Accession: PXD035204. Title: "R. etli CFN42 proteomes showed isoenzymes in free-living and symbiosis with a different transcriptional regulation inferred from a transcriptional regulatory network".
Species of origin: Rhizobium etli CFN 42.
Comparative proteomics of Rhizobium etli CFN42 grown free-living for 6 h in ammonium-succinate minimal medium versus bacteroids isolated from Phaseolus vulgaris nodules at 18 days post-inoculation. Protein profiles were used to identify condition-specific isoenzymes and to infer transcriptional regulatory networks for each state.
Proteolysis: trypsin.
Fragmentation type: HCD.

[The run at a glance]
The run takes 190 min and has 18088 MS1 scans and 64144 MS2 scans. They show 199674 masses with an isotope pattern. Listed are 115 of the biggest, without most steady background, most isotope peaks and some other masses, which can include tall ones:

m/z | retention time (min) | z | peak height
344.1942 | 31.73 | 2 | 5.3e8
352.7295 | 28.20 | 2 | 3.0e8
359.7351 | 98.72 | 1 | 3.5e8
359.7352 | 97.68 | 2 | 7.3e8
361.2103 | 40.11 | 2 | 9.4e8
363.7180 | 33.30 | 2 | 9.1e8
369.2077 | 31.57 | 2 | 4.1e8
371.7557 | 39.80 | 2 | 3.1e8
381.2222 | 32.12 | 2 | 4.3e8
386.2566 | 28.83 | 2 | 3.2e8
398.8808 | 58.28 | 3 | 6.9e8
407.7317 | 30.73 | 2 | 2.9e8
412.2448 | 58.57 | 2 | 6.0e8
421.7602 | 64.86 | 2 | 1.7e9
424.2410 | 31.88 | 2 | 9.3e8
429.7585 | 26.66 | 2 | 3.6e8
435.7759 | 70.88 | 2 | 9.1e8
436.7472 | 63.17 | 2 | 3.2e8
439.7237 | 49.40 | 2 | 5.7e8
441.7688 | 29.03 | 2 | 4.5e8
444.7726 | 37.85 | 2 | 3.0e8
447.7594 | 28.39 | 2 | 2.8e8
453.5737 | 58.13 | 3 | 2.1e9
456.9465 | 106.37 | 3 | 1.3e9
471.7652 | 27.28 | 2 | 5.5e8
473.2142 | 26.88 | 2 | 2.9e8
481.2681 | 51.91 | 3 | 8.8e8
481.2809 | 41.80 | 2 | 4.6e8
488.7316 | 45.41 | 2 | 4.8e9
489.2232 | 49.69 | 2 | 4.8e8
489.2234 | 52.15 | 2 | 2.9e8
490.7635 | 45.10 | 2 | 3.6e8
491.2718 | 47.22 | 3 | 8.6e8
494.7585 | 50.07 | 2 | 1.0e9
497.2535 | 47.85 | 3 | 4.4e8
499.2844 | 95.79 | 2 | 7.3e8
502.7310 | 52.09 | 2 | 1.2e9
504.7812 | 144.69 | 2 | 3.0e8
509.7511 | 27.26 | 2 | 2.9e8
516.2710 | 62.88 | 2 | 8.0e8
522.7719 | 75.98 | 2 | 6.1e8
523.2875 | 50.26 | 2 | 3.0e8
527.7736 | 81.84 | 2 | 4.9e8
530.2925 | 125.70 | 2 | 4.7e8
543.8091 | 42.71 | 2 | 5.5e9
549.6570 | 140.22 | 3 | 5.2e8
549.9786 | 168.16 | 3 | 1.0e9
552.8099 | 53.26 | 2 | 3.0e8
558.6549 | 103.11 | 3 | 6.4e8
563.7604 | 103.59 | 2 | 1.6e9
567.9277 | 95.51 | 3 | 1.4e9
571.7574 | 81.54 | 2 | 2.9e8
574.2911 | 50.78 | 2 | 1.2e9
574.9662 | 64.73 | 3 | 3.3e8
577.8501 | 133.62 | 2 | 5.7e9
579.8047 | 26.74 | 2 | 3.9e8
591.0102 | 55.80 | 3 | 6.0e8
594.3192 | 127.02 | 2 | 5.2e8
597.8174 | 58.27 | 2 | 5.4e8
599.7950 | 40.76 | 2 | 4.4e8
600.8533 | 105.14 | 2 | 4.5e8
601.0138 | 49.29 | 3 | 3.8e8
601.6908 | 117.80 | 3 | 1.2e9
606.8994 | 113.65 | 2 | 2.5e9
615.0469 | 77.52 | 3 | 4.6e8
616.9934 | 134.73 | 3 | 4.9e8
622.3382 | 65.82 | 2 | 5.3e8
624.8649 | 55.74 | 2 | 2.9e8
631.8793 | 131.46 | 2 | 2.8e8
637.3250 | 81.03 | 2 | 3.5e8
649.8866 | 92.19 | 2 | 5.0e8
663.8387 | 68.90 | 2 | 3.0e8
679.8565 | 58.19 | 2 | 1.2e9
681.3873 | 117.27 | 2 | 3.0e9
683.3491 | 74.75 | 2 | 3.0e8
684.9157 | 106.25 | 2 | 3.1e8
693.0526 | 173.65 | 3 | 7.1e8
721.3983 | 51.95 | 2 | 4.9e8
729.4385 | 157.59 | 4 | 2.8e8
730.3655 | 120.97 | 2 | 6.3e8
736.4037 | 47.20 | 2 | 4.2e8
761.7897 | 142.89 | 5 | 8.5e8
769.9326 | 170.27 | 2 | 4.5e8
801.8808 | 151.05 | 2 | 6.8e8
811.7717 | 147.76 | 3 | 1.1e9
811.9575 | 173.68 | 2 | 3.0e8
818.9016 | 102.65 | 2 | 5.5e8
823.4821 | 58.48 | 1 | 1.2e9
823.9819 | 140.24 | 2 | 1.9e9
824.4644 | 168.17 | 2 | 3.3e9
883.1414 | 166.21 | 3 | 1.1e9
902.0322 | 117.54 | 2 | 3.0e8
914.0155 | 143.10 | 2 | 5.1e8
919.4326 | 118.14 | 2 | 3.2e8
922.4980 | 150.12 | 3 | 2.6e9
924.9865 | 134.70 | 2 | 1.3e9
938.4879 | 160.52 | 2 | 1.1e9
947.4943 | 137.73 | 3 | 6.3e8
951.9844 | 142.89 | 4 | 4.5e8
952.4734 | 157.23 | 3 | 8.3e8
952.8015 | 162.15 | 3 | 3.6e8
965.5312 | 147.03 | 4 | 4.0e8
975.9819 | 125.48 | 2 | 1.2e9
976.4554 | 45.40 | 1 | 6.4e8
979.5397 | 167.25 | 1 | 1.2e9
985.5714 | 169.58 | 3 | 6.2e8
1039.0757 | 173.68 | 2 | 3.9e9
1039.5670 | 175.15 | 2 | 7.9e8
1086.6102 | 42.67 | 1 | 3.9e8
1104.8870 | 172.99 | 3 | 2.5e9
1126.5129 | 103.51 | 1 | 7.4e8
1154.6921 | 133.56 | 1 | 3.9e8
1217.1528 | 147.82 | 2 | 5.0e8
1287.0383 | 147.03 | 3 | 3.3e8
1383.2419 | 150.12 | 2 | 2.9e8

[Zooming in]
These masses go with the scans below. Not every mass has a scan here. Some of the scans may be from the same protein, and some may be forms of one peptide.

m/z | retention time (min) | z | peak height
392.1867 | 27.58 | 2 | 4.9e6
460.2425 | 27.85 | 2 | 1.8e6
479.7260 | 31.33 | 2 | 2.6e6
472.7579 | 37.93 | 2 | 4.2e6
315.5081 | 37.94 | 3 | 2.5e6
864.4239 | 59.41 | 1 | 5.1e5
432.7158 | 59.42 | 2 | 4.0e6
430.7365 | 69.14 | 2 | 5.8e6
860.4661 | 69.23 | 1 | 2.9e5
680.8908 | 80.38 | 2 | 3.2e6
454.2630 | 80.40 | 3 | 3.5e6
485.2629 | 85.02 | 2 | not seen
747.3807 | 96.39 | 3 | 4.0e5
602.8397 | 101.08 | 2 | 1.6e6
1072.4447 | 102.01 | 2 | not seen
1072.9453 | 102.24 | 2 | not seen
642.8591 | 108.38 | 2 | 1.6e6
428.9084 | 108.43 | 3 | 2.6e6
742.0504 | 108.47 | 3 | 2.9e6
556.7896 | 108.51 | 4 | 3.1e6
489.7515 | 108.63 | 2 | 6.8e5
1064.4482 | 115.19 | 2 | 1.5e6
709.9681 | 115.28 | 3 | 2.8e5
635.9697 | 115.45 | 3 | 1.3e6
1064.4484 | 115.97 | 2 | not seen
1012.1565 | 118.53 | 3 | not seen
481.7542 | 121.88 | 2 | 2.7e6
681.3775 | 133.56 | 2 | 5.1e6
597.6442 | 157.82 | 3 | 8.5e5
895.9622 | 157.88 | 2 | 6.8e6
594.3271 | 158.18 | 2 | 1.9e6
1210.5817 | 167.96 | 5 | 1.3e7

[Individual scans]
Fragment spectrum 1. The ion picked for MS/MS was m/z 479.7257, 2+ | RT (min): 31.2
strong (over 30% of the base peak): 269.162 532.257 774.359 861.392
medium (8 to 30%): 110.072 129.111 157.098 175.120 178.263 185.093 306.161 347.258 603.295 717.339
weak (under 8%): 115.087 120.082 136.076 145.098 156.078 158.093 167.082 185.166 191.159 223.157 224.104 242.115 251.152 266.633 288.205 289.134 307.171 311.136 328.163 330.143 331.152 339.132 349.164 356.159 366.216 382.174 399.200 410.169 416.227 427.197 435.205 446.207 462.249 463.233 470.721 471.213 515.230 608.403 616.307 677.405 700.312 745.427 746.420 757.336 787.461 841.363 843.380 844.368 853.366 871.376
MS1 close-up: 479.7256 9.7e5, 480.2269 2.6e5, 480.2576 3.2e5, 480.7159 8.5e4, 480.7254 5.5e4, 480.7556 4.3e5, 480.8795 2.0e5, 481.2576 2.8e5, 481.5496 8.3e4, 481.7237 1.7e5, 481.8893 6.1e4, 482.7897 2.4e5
Peak assignments: a2 at 157.098, y1-NH3 at 158.093, b2-H2O at 167.082, y1 at 175.120, b2 at 185.093, b3-H2O at 224.104, b3 at 242.115, y4 2+ at 266.633, y2-NH3 at 289.134, y2 at 306.161, a4 at 328.163, int. SGNA at 330.143, b4-NH3 at 339.132, b4 at 356.159, a5 at 399.200, b5-NH3 at 410.169, b5 at 427.197, y3 at 435.205, prec-H2O 2+ at 470.721, prec-NH3 2+ at 471.213, y4-NH3 at 515.230, y4 at 532.257, y5 at 603.295, y6-NH3 at 700.312, y6 at 717.339, y7-NH3 at 757.336, y7 at 774.359, y8-H2O at 843.380, y8-NH3 at 844.368, y8 at 861.392
Shortlist:
* PSGNAPEMR (confidence 99%)
Source protein: Phosphomannomutase protein (noeK, Q2K579)

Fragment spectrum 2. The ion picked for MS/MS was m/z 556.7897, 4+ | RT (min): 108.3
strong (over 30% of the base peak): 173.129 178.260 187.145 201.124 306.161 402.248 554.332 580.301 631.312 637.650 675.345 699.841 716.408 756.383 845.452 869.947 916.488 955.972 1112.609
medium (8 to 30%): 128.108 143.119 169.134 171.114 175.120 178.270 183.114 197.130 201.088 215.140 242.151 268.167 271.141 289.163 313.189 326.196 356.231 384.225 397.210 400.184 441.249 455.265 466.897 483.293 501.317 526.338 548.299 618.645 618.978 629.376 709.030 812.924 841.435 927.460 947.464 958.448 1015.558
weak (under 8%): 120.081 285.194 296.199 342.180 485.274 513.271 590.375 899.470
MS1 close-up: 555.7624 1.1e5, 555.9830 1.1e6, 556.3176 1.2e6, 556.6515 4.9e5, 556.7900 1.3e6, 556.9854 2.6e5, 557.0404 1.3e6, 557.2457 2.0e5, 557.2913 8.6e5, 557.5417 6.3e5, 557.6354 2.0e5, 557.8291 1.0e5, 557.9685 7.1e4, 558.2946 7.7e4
Peak assignments: immonium F at 120.081, int. LG-CO at 143.119, int. LG at 171.114, a2 at 173.129, y1 at 175.120, b2-H2O at 183.114, int. TL-CO at 187.145, int. TL-H2O at 197.130, b2 at 201.124, int. TL at 215.140, b3-H2O at 296.199, y2 at 306.161, y12 3+ at 466.897, y16 3+ at 580.301, y17 3+ at 618.645, y17 3+ isotope at 618.978, y11 2+ at 631.312, y18 3+ at 637.650, y19 3+ at 675.345, y12 2+ at 699.841, y20 3+ at 709.030, y13 2+ at 756.383, y14 2+ at 812.924, y15 2+ at 841.435, y16 2+ at 869.947, y17 2+ at 927.460, y18-NH3 2+ at 947.464, y18 2+ at 955.972, y9 at 958.448
Shortlist:
* VTLGDGGIIHFRPSGNAPEMR (confidence 99%)
Source protein: Phosphomannomutase protein (noeK, Q2K579)

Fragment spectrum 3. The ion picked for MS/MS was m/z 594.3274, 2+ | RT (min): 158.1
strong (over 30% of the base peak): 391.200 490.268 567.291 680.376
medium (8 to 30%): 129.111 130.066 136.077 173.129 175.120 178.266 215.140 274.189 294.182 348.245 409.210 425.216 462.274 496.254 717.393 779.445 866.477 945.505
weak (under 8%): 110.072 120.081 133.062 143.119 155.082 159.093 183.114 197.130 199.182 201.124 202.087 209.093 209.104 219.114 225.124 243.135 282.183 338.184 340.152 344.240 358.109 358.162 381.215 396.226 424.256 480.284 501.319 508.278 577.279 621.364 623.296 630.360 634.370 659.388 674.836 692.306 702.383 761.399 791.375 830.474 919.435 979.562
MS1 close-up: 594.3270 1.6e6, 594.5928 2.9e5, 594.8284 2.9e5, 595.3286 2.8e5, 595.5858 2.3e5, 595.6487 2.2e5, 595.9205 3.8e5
Peak assignments: immonium Y at 136.077, int. LS-CO at 173.129, y1 at 175.120, int. LS-H2O at 183.114, int. LS at 201.124, b2 at 209.093, a3 at 294.182, y2 at 338.184, a4 at 381.215, b4-H2O at 391.200, b4 at 409.210, y3 at 425.216, a5 at 480.284, b5-H2O at 490.268, y4 at 496.254, b5 at 508.278, y5 at 567.291, b6 at 621.364, y6 at 680.376, y7 at 779.445, y8 at 866.477, y9 at 979.562
Shortlist:
* [-17.0265]-QPLSVIAASYR (confidence 99%)
Source protein: Phosphomannomutase protein (noeK, Q2K579)

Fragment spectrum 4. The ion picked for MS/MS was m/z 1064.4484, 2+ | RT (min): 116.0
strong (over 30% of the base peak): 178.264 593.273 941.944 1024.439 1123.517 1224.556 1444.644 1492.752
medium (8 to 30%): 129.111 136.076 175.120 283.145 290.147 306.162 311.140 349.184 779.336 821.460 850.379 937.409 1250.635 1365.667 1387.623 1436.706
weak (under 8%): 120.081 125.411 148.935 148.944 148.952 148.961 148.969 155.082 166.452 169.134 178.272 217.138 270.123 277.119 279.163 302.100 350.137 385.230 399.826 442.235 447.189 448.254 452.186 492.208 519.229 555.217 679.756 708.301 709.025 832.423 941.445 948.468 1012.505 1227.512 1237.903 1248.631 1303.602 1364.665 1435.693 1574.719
Peak assignments: immonium F at 120.081, immonium Y at 136.076, y1 at 175.120, int. FE at 277.119, a2 at 283.145, int. DEG at 302.100, y2 at 306.162, b2 at 311.140, int. EGY at 350.137, y4-NH3 at 519.229, b4 at 555.217, y5 at 593.273, y6 at 708.301, y7 at 779.336, y8 at 850.379, y9 at 937.409, y10 at 1024.439, y11 at 1123.517, y12 at 1224.556, y13 at 1387.623, y14 at 1444.644
Shortlist:
* YFEDEGYTVSSAADGTEMR (confidence 99%)
Source protein: Regulatory protein VirG (RHE_PF00530, Q2JYB7)

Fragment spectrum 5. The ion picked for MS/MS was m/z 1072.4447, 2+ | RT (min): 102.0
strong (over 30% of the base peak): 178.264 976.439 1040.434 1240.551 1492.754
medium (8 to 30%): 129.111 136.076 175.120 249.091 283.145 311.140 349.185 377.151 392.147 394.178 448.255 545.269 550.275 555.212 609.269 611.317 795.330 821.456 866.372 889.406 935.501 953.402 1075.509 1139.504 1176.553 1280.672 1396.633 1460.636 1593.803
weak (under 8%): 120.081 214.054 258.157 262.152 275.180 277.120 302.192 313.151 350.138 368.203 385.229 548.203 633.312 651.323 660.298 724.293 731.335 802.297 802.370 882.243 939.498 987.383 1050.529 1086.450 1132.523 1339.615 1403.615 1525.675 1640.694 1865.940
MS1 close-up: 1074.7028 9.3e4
Compared with scan 4, this peptide measures about 15.99 Da heavier. Recurring here: that scan's b2, b4 and y1. Shifted by that mass: scan 4's y5 to 609.269, y6 to 724.293, y7 to 795.330, y8 to 866.372, y9 to 953.402.
Peak assignments: immonium F at 120.081, immonium Y at 136.076, y1 at 175.120, y2-CH4SO at 258.157, a2 at 283.145, b2 at 311.140, int. EGY at 350.138, int. FED at 392.147, y5-CH4SO at 545.269, b4 at 555.212, y5 at 609.269, y6-CH4SO at 660.298, y6 at 724.293, y7-CH4SO at 731.335, y7 at 795.330, y8-CH4SO at 802.370, y8 at 866.372, y9-CH4SO at 889.406, y9 at 953.402, y10-CH4SO at 976.439, b8-H2O at 987.383, y10 at 1040.434, y11-CH4SO at 1075.509, b9-H2O at 1086.450, y11 at 1139.504, y12-CH4SO at 1176.553, y12 at 1240.551, y13-CH4SO at 1339.615, y14-CH4SO at 1396.633, y13 at 1403.615, y14 at 1460.636, y15-CH4SO at 1525.675
Shortlist:
* YFEDEGYTVSSAADGTEM[+15.9949]R (confidence 99%)
Source protein: Regulatory protein VirG (RHE_PF00530, Q2JYB7)

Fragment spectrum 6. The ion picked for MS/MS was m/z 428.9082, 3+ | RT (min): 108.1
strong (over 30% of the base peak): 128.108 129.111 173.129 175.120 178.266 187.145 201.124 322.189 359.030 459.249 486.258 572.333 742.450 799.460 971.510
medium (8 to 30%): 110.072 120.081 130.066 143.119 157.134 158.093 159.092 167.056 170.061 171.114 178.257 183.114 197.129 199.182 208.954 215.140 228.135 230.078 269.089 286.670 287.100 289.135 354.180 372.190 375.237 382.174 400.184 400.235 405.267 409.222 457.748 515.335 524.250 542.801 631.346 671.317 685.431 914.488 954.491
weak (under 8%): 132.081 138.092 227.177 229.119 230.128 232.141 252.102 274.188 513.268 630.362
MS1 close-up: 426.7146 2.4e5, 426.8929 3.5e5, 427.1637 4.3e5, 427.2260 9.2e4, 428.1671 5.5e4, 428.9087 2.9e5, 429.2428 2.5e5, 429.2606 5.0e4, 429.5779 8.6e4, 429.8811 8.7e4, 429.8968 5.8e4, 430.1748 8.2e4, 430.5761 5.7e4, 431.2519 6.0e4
Compared with scan 2, this peptide measures about 939.43 Da lighter. Recurring here: that scan's b2 and y1. Shifted by that mass, divided by the ion's charge: scan 2's y12 2+ to 230.128 (y3 2+ here), y13 2+ to 286.670 (y4 2+ here), y16 2+ to 400.235 (y7 2+ here), y17 2+ to 457.748 (y8 2+ here).
Peak assignments: immonium H at 110.072, immonium F at 120.081, int. LG-CO at 143.119, y1-NH3 at 158.093, int. LG at 171.114, a2 at 173.129, y1 at 175.120, b2-H2O at 183.114, int. TL-CO at 187.145, int. TL-H2O at 197.129, int. II-CO at 199.182, b2 at 201.124, int. TL at 215.140, int. II at 227.177, int. GGI at 228.135, int. GDG at 230.078, y3 2+ at 230.128, y4 2+ at 286.670, int. GDGG at 287.100, y2 at 322.189, y7 2+ at 400.235, y8 2+ at 457.748, y3 at 459.249, b5 at 486.258, y10 2+ at 542.801, y4 at 572.333, y7 at 799.460, y8 at 914.488, y9-NH3 at 954.491, y9 at 971.510
Shortlist:
* VTLGDGGIIHFR (confidence 99%)
Source protein: Phosphomannomutase protein (noeK, Q2K579)

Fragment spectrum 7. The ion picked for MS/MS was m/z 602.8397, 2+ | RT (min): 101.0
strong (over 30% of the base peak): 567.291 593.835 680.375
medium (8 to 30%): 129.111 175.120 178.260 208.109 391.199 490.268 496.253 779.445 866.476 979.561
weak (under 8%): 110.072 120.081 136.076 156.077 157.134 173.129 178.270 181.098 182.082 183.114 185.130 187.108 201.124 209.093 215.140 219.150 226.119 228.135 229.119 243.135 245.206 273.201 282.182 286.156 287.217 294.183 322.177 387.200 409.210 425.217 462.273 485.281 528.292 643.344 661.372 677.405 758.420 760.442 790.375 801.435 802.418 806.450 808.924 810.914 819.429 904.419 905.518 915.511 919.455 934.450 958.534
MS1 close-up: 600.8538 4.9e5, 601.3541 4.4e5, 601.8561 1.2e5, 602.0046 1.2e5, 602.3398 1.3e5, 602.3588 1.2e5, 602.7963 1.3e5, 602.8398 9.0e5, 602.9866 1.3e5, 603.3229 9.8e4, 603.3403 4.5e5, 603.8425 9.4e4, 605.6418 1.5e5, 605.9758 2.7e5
Against scan 3, the neutral mass is about 17.02 Da heavier. The peaks in common include scan 3's y1, y3, y4, y5, y6, y7, y8 and y9. Shifted by that mass: that scan's b2 to 226.119.
Peak assignments: immonium Y at 136.076, int. IA-CO at 157.134, int. LS-CO at 173.129, y1 at 175.120, int. LS-H2O at 183.114, int. IA at 185.130, int. SV at 187.108, int. LS at 201.124, b2-H2O at 208.109, b2-NH3 at 209.093, b2 at 226.119, b3-NH3 at 322.177, b4-NH3 at 409.210, y3 at 425.217, y4 at 496.253, y5 at 567.291, prec-H2O 2+ at 593.835, y6 at 680.375, y7 at 779.445, y8 at 866.476, y9 at 979.561
Shortlist:
* QPLSVIAASYR (confidence 99%)
Source protein: Phosphomannomutase protein (noeK, Q2K579)

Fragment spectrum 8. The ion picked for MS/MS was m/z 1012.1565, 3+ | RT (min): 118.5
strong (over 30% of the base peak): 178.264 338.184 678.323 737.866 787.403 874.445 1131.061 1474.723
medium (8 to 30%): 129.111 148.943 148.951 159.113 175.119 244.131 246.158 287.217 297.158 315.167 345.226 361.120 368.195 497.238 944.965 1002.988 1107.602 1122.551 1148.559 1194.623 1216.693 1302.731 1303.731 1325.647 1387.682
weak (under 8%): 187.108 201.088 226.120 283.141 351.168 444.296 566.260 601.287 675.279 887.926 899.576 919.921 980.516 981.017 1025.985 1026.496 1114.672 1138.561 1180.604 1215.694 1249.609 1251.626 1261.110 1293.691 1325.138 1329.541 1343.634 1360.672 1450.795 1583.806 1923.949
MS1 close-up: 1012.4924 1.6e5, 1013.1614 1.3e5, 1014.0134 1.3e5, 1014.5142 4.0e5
Peak assignments: a2 at 159.113, y1 at 175.119, b2 at 187.108, int. AE at 201.088, b3-H2O at 226.120, b3 at 244.131, b4-H2O at 297.158, b4 at 315.167, y2 at 338.184, int. AEC[+57.0215] at 361.120, b5-H2O at 368.195, b6-H2O at 497.238, int. PQTHH at 601.287, b7 at 675.279, y5 at 678.323, y12 2+ at 737.866, y7 at 874.445, y17 2+ at 1025.985, y17 2+ isotope at 1026.496, y19-NH3 2+ at 1122.551, y19 2+ at 1131.061, y9 at 1148.559, y20 2+ at 1180.604, y10 at 1249.609, y22 2+ at 1325.138, y22 2+ isotope at 1325.647, y12 at 1474.723
Shortlist:
* SVGAAEC[+57.0215]VPIYNALDPQTHHPVPQDYR (confidence 99%)
Source protein: Hypothetical conserved protein (RHE_PB00056, Q2K1Y4)

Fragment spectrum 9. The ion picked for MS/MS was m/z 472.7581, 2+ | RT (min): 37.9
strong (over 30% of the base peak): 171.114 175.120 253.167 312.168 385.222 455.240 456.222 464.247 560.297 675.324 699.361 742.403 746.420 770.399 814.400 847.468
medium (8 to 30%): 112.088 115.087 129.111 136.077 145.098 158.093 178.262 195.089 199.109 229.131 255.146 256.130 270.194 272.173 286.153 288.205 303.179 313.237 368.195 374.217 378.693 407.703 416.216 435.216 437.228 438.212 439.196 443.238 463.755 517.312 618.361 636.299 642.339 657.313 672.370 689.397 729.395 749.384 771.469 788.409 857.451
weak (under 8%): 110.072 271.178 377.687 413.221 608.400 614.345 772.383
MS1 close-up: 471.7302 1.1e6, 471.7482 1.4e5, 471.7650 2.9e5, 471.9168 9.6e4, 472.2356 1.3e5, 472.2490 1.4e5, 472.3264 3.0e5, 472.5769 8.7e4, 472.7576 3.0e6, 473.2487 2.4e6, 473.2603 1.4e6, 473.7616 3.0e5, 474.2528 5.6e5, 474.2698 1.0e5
Peak assignments: immonium R-NH3 at 112.088, y1-NH3 at 158.093, y1 at 175.120, y2-NH3 at 229.131, b2-NH3 at 253.167, b2 at 270.194, b4 2+ at 286.153, y3 at 303.179, b3-NH3 at 368.195, y4 at 374.217, b3 at 385.222, y7-NH3 2+ at 407.703, y7 2+ at 416.216, prec-H2O 2+ at 463.755, prec-NH3 2+ at 464.247, y5 at 560.297, a5 at 614.345, b5 at 642.339, y6-H2O at 657.313, y6 at 675.324, b6 at 699.361, a7 at 742.403, b7 at 770.399, y7-NH3 at 814.400
Shortlist:
* IRDWAGAR (confidence 99%)
Source protein: Phosphomannomutase protein (noeK, Q2K579)

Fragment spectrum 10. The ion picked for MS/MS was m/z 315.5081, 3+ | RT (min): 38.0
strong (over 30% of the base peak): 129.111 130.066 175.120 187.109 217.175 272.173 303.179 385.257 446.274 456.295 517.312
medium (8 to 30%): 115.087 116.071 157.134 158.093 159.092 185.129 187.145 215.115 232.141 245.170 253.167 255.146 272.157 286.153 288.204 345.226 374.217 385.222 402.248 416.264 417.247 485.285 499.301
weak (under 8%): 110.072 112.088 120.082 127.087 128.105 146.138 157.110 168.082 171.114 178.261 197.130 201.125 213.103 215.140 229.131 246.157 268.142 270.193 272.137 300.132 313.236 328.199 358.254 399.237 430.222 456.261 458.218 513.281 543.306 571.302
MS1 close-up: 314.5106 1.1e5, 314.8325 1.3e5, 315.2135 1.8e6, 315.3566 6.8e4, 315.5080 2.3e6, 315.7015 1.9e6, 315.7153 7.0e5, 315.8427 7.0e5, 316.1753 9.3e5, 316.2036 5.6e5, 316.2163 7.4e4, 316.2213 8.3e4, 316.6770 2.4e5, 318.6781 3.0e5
Same neutral mass as scan 9, in a different charge state and at about the same time. Recurring here: scan 9's b2, b3, b4 2+, y1, y3 and y4.
Peak assignments: immonium R-NH3 at 112.088, b2-NH3 2+ at 127.087, y1-H2O at 157.110, y1-NH3 at 158.093, immonium W at 159.092, y1 at 175.120, y2-NH3 at 229.131, y2 at 246.157, b2-NH3 at 253.167, b2 at 270.193, y5-NH3 2+ at 272.137, b4 2+ at 286.153, y3 at 303.179, y4 at 374.217, b3 at 385.222, int. RDW at 458.218, a4 at 543.306, b4 at 571.302
Shortlist:
* IRDWAGAR (confidence 99%)
Source protein: Phosphomannomutase protein (noeK, Q2K579)

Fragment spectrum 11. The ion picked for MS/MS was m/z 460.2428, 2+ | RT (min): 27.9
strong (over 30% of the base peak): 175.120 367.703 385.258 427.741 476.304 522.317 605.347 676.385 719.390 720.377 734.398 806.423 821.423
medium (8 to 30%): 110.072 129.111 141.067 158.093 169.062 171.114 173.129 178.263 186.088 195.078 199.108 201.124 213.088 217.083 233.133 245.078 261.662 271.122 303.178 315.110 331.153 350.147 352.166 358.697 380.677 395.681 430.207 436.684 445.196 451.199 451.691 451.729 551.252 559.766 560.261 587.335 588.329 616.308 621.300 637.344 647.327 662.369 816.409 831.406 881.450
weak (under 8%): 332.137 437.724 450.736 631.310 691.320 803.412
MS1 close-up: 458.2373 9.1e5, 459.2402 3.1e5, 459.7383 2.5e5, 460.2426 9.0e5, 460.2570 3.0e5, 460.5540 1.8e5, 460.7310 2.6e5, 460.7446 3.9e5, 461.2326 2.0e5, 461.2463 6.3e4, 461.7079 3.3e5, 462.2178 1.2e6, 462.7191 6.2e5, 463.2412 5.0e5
Peak assignments: immonium H at 110.072, a2 at 158.093, b2-NH3 at 169.062, y1 at 175.120, b2 at 186.088, y4 2+ at 261.662, int. PDH at 350.147, y6-H2O 2+ at 358.697, y6 2+ at 367.703, y3 at 385.258, prec-NH3 2+ at 451.729, y4 at 522.317, y5 at 637.344, y6 at 734.398
Shortlist:
* ANPDHPLR (confidence 85%)
* something else (confidence 15%)
Source protein: Hypothetical conserved protein (RHE_PB00056, Q2K1Y4)

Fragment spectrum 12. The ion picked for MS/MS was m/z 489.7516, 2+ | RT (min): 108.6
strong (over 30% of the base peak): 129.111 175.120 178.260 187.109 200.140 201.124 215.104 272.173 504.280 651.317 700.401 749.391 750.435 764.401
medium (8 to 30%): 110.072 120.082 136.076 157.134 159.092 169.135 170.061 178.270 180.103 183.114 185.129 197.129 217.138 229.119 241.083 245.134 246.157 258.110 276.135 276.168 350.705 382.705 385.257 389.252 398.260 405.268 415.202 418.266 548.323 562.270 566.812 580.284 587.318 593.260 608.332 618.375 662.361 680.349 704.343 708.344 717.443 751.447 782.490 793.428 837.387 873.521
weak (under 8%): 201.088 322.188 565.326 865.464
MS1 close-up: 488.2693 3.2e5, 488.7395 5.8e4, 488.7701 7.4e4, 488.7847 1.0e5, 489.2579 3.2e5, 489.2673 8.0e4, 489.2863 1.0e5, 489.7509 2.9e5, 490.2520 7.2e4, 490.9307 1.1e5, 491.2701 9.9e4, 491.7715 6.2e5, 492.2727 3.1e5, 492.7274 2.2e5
Peak assignments: y1 at 175.120, a2 at 187.109, b2 at 215.104, y2 at 276.168, y6-CH4SO 2+ at 350.705, y6 2+ at 382.705, y3 at 389.252, y4 at 504.280, y5-CH4SO at 587.318, y5 at 651.317, y6-CH4SO at 700.401, y6 at 764.401
Shortlist:
* DVLM[+15.9949]DLTR (confidence 99%)
Source protein: Regulatory protein VirG (RHE_PF00530, Q2JYB7)

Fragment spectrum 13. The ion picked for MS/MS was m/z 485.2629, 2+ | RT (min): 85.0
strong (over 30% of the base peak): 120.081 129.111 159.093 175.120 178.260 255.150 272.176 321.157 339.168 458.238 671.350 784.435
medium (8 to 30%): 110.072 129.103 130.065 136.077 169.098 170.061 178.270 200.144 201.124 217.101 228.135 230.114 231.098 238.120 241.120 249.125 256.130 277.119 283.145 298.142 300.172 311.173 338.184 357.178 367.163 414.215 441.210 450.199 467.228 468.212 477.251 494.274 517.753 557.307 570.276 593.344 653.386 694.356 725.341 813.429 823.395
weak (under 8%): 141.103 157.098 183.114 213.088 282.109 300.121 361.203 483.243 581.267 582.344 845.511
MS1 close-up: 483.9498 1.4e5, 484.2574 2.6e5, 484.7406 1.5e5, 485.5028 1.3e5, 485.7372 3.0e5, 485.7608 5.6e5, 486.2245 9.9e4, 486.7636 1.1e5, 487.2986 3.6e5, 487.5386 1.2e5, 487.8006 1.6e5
Peak assignments: immonium F at 120.081, a2 at 129.103, immonium Y at 136.077, b2 at 157.098, y1 at 175.120, b5-H2O at 458.238, int. GYVF at 467.228, y4-NH3 at 477.251, y4 at 494.274, y5 at 593.344, y7 at 813.429
Shortlist:
* GVGYVFTAR (confidence 98%)
Source protein: Regulatory protein VirG (RHE_PF00530, Q2JYB7)
Likely also present: WLNVPADR, charge 2, m/z 485.76; its peaks: b2 at 300.172, b3 at 414.215, y5 at 557.307, y6 at 671.350, y7 at 784.435

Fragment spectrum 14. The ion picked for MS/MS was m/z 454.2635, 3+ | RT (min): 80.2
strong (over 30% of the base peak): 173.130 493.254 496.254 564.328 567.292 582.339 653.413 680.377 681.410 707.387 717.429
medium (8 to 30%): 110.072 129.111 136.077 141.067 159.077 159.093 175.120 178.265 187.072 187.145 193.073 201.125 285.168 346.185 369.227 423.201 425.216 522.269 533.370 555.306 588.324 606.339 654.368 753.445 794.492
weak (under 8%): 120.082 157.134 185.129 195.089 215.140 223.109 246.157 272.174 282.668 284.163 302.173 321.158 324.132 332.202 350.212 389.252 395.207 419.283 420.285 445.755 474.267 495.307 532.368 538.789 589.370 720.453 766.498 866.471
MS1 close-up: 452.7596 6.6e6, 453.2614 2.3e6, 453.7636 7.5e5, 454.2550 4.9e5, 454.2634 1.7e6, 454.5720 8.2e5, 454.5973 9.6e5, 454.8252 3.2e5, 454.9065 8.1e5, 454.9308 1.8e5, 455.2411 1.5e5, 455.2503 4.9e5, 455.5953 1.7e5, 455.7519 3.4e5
Against scan 7, this peptide measures about 156.10 Da heavier. The peaks in common include scan 7's y1, y3, y4, y5, y6 and y8.
Peak assignments: immonium Y at 136.077, int. AS-H2O at 141.067, int. IA-CO at 157.134, int. AS at 159.077, int. LS-CO at 173.130, y1 at 175.120, int. IA at 185.129, int. LS at 201.125, b5-H2O 2+ at 282.668, b2 at 285.168, y2-NH3 at 321.158, b6-H2O 2+ at 332.202, y3 at 425.216, b4 at 495.307, y4 at 496.254, b5-H2O at 564.328, y5 at 567.292, b5 at 582.339, a6 at 653.413, y6 at 680.377, b6 at 681.410, a7 at 766.498, b7 at 794.492, y8 at 866.471
Shortlist:
* RQPLSVIAASYR (confidence 99%)
Source protein: Phosphomannomutase protein (noeK, Q2K579)

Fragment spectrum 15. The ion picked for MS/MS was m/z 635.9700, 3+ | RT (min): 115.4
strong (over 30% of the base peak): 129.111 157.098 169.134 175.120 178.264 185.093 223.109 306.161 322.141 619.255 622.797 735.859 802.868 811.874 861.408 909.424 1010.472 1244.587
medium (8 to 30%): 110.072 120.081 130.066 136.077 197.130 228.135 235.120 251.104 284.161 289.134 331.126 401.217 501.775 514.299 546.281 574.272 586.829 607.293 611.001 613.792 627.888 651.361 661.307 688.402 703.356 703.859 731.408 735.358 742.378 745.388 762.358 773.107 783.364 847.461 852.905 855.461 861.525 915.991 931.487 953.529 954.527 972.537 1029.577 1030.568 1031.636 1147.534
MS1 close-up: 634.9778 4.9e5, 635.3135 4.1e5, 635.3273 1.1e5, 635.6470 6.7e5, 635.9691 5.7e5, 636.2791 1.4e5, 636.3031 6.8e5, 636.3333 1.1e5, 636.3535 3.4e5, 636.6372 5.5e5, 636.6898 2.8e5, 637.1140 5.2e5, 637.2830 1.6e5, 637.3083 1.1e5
Peak assignments: immonium H at 110.072, immonium F at 120.081, a2 at 157.098, int. PV-CO at 169.134, y1 at 175.120, b2 at 185.093, int. PV at 197.130, int. PH at 235.120, b3 at 284.161, int. SSF at 322.141, y4 at 546.281, y9 2+ at 574.272, y10-H2O 2+ at 613.792, y10 2+ at 622.797, y5 at 661.307, y6 at 762.358, y13 2+ at 783.364, y14-H2O 2+ at 802.868, y14 2+ at 811.874, y15 2+ at 861.408, y7 at 909.424, y8 at 1010.472, y9 at 1147.534, y10 at 1244.587
Shortlist:
* SPVGSSFPHTFTDQWGR (confidence 99%)
Source protein: Hypothetical conserved protein (RHE_PF00258, Q2JZ38)

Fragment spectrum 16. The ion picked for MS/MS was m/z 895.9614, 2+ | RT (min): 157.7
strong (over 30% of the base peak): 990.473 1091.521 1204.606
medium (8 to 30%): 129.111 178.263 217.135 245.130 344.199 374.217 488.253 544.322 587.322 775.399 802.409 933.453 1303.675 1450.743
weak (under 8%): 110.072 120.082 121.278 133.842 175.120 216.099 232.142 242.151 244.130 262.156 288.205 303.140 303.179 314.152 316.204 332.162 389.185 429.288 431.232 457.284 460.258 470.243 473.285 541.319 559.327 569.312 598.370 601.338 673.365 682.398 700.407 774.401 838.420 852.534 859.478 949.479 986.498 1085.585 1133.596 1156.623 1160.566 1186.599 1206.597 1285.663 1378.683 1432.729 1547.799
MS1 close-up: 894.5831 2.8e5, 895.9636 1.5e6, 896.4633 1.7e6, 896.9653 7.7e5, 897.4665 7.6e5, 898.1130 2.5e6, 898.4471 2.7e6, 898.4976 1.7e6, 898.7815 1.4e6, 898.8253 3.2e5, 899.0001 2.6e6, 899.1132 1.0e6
Peak assignments: immonium F at 120.082, y1 at 175.120, int. PF-CO at 217.135, y2 at 232.142, int. AVA at 242.151, b3 at 244.130, int. PF at 245.130, y3 at 303.179, int. SPF-H2O at 314.152, int. SPF at 332.162, int. PFV at 344.199, y4 at 374.217, int. GSPF at 389.185, int. SPFV at 431.232, int. PFVI at 457.284, a5 at 460.258, b5-H2O at 470.243, y5 at 473.285, b5 at 488.253, y6 at 544.322, a6 at 559.327, b6-H2O at 569.312, b6 at 587.322, y7 at 673.365, b7-H2O at 682.398, b7 at 700.407, y15 2+ at 774.401, y8 at 802.409, y9 at 933.453, y10 at 990.473, y11 at 1091.521, y12-H2O at 1186.599, y12 at 1204.606, y13-H2O at 1285.663, y13 at 1303.675, y14-H2O at 1432.729, y14 at 1450.743, y15 at 1547.799
Shortlist:
* VGSPFVITGMEEAVAAGR (confidence 99%)
Source protein: Phosphomannomutase protein (noeK, Q2K579)

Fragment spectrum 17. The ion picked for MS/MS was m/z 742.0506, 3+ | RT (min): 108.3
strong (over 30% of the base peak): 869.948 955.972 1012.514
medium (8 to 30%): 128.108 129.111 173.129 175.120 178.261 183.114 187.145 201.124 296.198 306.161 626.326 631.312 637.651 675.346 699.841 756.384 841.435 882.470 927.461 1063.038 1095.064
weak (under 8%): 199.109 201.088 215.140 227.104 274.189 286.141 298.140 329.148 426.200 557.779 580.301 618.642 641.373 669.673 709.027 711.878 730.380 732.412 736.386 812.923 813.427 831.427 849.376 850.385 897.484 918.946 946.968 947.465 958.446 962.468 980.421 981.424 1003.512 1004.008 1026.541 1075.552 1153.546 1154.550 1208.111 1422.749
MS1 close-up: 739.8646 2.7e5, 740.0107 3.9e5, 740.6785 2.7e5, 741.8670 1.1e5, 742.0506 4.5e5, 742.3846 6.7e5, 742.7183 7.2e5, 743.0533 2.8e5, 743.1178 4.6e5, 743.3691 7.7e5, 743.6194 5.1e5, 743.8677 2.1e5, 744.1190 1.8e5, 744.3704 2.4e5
Same neutral mass as scan 2, in a different charge state and at about the same time. Shared peaks include that scan's y14 2+, y15 2+, y16 2+, y17 2+, y18 2+, y18 3+, y19 3+ and y20 3+.
Peak assignments: a2 at 173.129, y1 at 175.120, b2-H2O at 183.114, int. TL-CO at 187.145, int. PE-CO at 199.109, b2 at 201.124, int. TL at 215.140, int. PE at 227.104, int. LGD at 286.141, b3-H2O at 296.198, int. APE at 298.140, y2 at 306.161, y10 2+ at 557.779, y11 2+ at 631.312, y18 3+ at 637.651, y19 3+ at 675.346, y12 2+ at 699.841, y20 3+ at 709.027, y13 2+ at 756.384, y14 2+ at 812.923, y14 2+ isotope at 813.427, y15 2+ at 841.435, y16 2+ at 869.948, y17-NH3 2+ at 918.946, y17 2+ at 927.461, y18-H2O 2+ at 946.968, y18-NH3 2+ at 947.465, y18 2+ at 955.972, y9 at 958.446, y19-H2O 2+ at 1003.512, y19-NH3 2+ at 1004.008, y19 2+ at 1012.514, y20 2+ at 1063.038
Shortlist:
* VTLGDGGIIHFRPSGNAPEMR (confidence 99%)
Source protein: Phosphomannomutase protein (noeK, Q2K579)

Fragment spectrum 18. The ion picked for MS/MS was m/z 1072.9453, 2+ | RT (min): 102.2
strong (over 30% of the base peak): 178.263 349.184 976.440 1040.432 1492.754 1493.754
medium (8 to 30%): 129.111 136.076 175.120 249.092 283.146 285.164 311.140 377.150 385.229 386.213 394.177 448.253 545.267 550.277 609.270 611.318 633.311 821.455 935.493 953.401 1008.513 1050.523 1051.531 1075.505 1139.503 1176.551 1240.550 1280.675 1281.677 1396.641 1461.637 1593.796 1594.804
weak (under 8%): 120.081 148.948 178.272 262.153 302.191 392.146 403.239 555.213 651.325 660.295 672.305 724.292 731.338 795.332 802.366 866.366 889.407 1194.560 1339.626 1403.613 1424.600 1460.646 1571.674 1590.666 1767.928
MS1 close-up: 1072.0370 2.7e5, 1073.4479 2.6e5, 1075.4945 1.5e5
Peak assignments: immonium F at 120.081, immonium Y at 136.076, y1 at 175.120, a2 at 283.146, b2 at 311.140, int. FED at 392.146, y5-CH4SO at 545.267, b4 at 555.213, y5 at 609.270, y6-CH4SO at 660.295, y6 at 724.292, y7-CH4SO at 731.338, y7 at 795.332, y8-CH4SO at 802.366, y8 at 866.366, y9-CH4SO at 889.407, y9 at 953.401, y10-CH4SO at 976.440, y10 at 1040.432, y11-CH4SO at 1075.505, y11 at 1139.503, y12-CH4SO at 1176.551, y12 at 1240.550, y14-CH4SO at 1396.641, y13 at 1403.613, y14 at 1460.646, y14 isotope at 1461.637, y15-H2O at 1571.674
Shortlist:
* YFEDEGYTVSSAADGTEM[+15.9949]R via the M+1 peak (confidence 99%)
Source protein: Regulatory protein VirG (RHE_PF00530, Q2JYB7)

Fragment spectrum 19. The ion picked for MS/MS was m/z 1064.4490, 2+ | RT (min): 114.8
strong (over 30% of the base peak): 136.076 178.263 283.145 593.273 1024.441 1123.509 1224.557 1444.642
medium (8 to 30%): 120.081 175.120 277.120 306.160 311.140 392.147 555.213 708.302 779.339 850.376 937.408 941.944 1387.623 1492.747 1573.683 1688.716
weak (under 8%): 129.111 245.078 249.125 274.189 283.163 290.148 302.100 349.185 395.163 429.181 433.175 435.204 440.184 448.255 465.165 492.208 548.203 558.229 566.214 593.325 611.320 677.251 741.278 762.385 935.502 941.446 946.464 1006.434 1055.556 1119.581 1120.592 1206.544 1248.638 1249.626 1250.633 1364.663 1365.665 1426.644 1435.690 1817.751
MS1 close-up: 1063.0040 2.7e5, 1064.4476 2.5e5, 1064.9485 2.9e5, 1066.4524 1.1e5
The same precursor as scan 4. Shared peaks include that scan's y7, y8, y9, y10, y11, y12, y13 and y14.
Peak assignments: immonium F at 120.081, immonium Y at 136.076, y1 at 175.120, int. ED at 245.078, int. FE-CO at 249.125, int. FE at 277.120, a2 at 283.145, int. DEG at 302.100, y2 at 306.160, b2 at 311.140, int. FED at 392.147, y3 at 435.204, b3 at 440.184, int. DEGY at 465.165, b4 at 555.213, y5 at 593.273, y6 at 708.302, b6 at 741.278, y7 at 779.339, y8 at 850.376, y9 at 937.408, y10-H2O at 1006.434, y10 at 1024.441, y11 at 1123.509, y12-H2O at 1206.544, y12 at 1224.557, y13 at 1387.623, y14-H2O at 1426.644, y14 at 1444.642, y15 at 1573.683, y16 at 1688.716, y17 at 1817.751
Shortlist:
* YFEDEGYTVSSAADGTEMR (confidence 99%)
Source protein: Regulatory protein VirG (RHE_PF00530, Q2JYB7)

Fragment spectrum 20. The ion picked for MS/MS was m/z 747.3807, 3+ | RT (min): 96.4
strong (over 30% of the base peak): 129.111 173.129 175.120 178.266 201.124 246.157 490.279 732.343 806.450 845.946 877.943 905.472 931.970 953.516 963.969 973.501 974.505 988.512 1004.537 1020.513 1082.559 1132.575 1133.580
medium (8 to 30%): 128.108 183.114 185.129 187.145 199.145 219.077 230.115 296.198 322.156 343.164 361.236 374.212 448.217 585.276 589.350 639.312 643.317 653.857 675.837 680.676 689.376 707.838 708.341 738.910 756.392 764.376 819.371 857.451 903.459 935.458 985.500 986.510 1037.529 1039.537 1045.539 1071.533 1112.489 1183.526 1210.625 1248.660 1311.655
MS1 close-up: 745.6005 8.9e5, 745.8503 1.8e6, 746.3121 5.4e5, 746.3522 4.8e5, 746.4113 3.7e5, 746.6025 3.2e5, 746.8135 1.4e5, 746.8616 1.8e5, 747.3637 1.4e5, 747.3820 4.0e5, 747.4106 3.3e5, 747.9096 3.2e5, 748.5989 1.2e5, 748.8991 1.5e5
Against scan 17, the neutral mass is about 15.99 Da heavier. Recurring here: scan 17's b2 and y1. Shifted by that mass, divided by the ion's charge: that scan's y2 to 322.156, y11 2+ to 639.312, y12 2+ to 707.838, y13 2+ to 764.376, y16 2+ to 877.943.
Peak assignments: a2 at 173.129, y1 at 175.120, b2-H2O at 183.114, b2 at 201.124, b3-H2O at 296.198, y2 at 322.156, int. LGDG at 343.164, y11 2+ at 639.312, y12-CH4SO 2+ at 675.837, y19 3+ at 680.676, y12 2+ at 707.838, y12 2+ isotope at 708.341, y13 2+ at 764.376, y16-CH4SO 2+ at 845.946, y16 2+ at 877.943, y17-CH4SO 2+ at 903.459, y18-CH4SO 2+ at 931.970, y17 2+ at 935.458, y18 2+ at 963.969, y19-CH4SO 2+ at 988.512, y19 2+ at 1020.513
Shortlist:
* VTLGDGGIIHFRPSGNAPEM[+15.9949]R (confidence 90%)
Source protein: Phosphomannomutase protein (noeK, Q2K579)

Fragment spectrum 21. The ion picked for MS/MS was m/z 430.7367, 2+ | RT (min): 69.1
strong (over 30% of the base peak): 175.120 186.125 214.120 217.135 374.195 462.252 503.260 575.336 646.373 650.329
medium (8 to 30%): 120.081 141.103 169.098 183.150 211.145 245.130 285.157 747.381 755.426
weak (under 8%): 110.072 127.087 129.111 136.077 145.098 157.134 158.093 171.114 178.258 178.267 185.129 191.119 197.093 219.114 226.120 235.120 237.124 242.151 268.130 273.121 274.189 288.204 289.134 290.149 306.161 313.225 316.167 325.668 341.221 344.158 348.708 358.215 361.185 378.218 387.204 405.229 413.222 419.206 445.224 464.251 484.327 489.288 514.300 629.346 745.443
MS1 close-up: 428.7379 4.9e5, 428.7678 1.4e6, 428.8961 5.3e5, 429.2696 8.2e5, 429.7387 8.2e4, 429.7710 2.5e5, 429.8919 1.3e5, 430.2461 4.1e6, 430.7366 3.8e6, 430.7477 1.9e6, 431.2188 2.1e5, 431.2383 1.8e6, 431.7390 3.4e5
Peak assignments: immonium F at 120.081, y1-NH3 at 158.093, y1 at 175.120, a2 at 183.150, b2 at 211.145, y2-NH3 at 273.121, y2 at 290.149, int. PFA at 316.167, y6 2+ at 325.668, y3-NH3 at 344.158, b3 at 358.215, y3 at 361.185, y7 2+ at 374.195, int. PFAA at 387.204, y5 at 503.260, y6 at 650.329, y7 at 747.381
Shortlist:
* LPFAAADR (confidence 99%)
Source protein: Phosphomannomutase protein (noeK, Q2K579)
Likely also present: NVAIGVMR, charge 2, m/z 430.25; its peaks: b2 at 214.120, b3 at 285.157, y2 at 306.161, y3 at 405.229, y4 at 462.252, y5 at 575.336, y6 at 646.373, y7 at 745.443

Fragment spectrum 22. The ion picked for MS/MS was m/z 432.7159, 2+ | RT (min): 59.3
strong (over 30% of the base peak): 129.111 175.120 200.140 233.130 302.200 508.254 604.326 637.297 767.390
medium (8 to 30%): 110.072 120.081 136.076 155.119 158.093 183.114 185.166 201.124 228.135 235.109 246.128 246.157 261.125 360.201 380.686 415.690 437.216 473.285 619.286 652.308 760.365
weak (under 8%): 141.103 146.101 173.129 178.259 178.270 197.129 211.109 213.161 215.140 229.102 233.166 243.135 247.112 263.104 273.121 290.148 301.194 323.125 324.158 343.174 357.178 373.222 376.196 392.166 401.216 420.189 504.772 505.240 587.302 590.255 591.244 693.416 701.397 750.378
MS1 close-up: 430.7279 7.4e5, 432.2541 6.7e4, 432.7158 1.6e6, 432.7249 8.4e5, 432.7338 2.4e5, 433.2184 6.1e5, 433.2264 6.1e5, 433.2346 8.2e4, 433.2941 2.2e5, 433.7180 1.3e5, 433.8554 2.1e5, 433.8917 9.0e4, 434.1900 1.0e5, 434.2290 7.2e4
Peak assignments: immonium F at 120.081, y1-NH3 at 158.093, y1 at 175.120, a2 at 200.140, b2-NH3 at 211.109, b2 at 228.135, y2-NH3 at 273.121, y2 at 290.148, b3 at 357.178, y3-NH3 at 420.189, y3 at 437.216, y4 at 508.254, y5-H2O at 619.286, y5 at 637.297, y6 at 750.378
Shortlist:
* NLEAFDR (confidence 99%)
Source protein: Regulatory protein VirG (RHE_PF00530, Q2JYB7)

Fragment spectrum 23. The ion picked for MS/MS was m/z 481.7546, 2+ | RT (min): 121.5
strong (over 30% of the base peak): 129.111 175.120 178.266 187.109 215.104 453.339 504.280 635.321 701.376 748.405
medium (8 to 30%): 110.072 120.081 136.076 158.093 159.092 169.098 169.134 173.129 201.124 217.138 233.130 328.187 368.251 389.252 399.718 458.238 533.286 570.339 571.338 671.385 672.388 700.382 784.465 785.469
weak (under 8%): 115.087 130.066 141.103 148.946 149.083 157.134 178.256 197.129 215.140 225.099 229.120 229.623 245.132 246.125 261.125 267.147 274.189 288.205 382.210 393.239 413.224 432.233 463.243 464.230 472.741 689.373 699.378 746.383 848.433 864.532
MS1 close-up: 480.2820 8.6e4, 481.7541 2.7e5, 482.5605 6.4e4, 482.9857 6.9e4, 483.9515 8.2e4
Against scan 12, this peptide measures about 15.99 Da lighter. The peaks in common include that scan's b2, y1, y3 and y4. Shifted by that mass: that scan's y5 to 635.321, y6 to 748.405.
Peak assignments: y1-NH3 at 158.093, y1 at 175.120, a2 at 187.109, b2 at 215.104, b3 at 328.187, y3 at 389.252, y4 at 504.280, y5 at 635.321, y6 at 748.405
Shortlist:
* DVLMDLTR (confidence 98%)
Source protein: Regulatory protein VirG (RHE_PF00530, Q2JYB7)

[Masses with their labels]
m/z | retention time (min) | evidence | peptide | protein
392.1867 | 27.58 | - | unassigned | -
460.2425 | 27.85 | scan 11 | ANPDHPLR | Hypothetical conserved protein (Q2K1Y4)
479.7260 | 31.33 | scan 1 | PSGNAPEMR | noeK
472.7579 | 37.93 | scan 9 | IRDWAGAR | noeK
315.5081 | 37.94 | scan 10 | IRDWAGAR | noeK
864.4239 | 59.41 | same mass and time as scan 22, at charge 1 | NLEAFDR | Regulatory protein VirG (Q2JYB7)
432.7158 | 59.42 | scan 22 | NLEAFDR | Regulatory protein VirG (Q2JYB7)
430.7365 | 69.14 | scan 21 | LPFAAADR | noeK
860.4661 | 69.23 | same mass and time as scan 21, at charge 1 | LPFAAADR | noeK
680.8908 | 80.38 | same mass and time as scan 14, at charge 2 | RQPLSVIAASYR | noeK
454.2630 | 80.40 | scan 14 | RQPLSVIAASYR | noeK
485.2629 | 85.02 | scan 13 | GVGYVFTAR | Regulatory protein VirG (Q2JYB7)
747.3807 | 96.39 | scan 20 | VTLGDGGIIHFRPSGNAPEM[+15.9949]R | noeK
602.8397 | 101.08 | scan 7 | QPLSVIAASYR | noeK
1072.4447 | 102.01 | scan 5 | YFEDEGYTVSSAADGTEM[+15.9949]R | Regulatory protein VirG (Q2JYB7)
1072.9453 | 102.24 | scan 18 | YFEDEGYTVSSAADGTEM[+15.9949]R via the M+1 peak | Regulatory protein VirG (Q2JYB7)
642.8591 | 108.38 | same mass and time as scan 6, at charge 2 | VTLGDGGIIHFR | noeK
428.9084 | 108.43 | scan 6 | VTLGDGGIIHFR | noeK
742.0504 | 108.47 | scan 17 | VTLGDGGIIHFRPSGNAPEMR | noeK
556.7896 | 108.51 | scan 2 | VTLGDGGIIHFRPSGNAPEMR | noeK
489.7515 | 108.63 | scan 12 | DVLM[+15.9949]DLTR | Regulatory protein VirG (Q2JYB7)
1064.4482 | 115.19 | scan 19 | YFEDEGYTVSSAADGTEMR | Regulatory protein VirG (Q2JYB7)
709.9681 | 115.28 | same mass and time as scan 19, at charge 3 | YFEDEGYTVSSAADGTEMR | Regulatory protein VirG (Q2JYB7)
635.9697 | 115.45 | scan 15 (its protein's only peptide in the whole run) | SPVGSSFPHTFTDQWGR | Hypothetical conserved protein (Q2JZ38) (rests on one peptide)
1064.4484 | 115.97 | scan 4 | YFEDEGYTVSSAADGTEMR | Regulatory protein VirG (Q2JYB7)
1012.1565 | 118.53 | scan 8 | SVGAAEC[+57.0215]VPIYNALDPQTHHPVPQDYR | Hypothetical conserved protein (Q2K1Y4)
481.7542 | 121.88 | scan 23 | DVLMDLTR | Regulatory protein VirG (Q2JYB7)
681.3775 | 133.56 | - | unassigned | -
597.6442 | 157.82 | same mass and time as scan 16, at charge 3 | VGSPFVITGMEEAVAAGR | noeK
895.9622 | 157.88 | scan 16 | VGSPFVITGMEEAVAAGR | noeK
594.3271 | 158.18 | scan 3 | [-17.0265]-QPLSVIAASYR | noeK
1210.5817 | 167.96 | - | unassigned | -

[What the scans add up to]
- Scans 1, 2, 3, 6, 7, 9, 10, 14, 16, 17, 20 and 21: 8 peptides of Phosphomannomutase protein (noeK, Q2K579). These scans cover residues 297-314, 362-381, 425-445 and 467-474 of its 474 residues.
- Scans 4, 5, 12, 13, 18, 19, 22 and 23: 4 peptides of Regulatory protein VirG (RHE_PF00530, Q2JYB7). These scans cover residues 26-44, 187-194, 197-203 and 231-239 of its 241 residues.
- Scans 8 and 11: 2 peptides of Hypothetical conserved protein (RHE_PB00056, Q2K1Y4). These scans cover residues 126-133 and 157-183 of its 362 residues.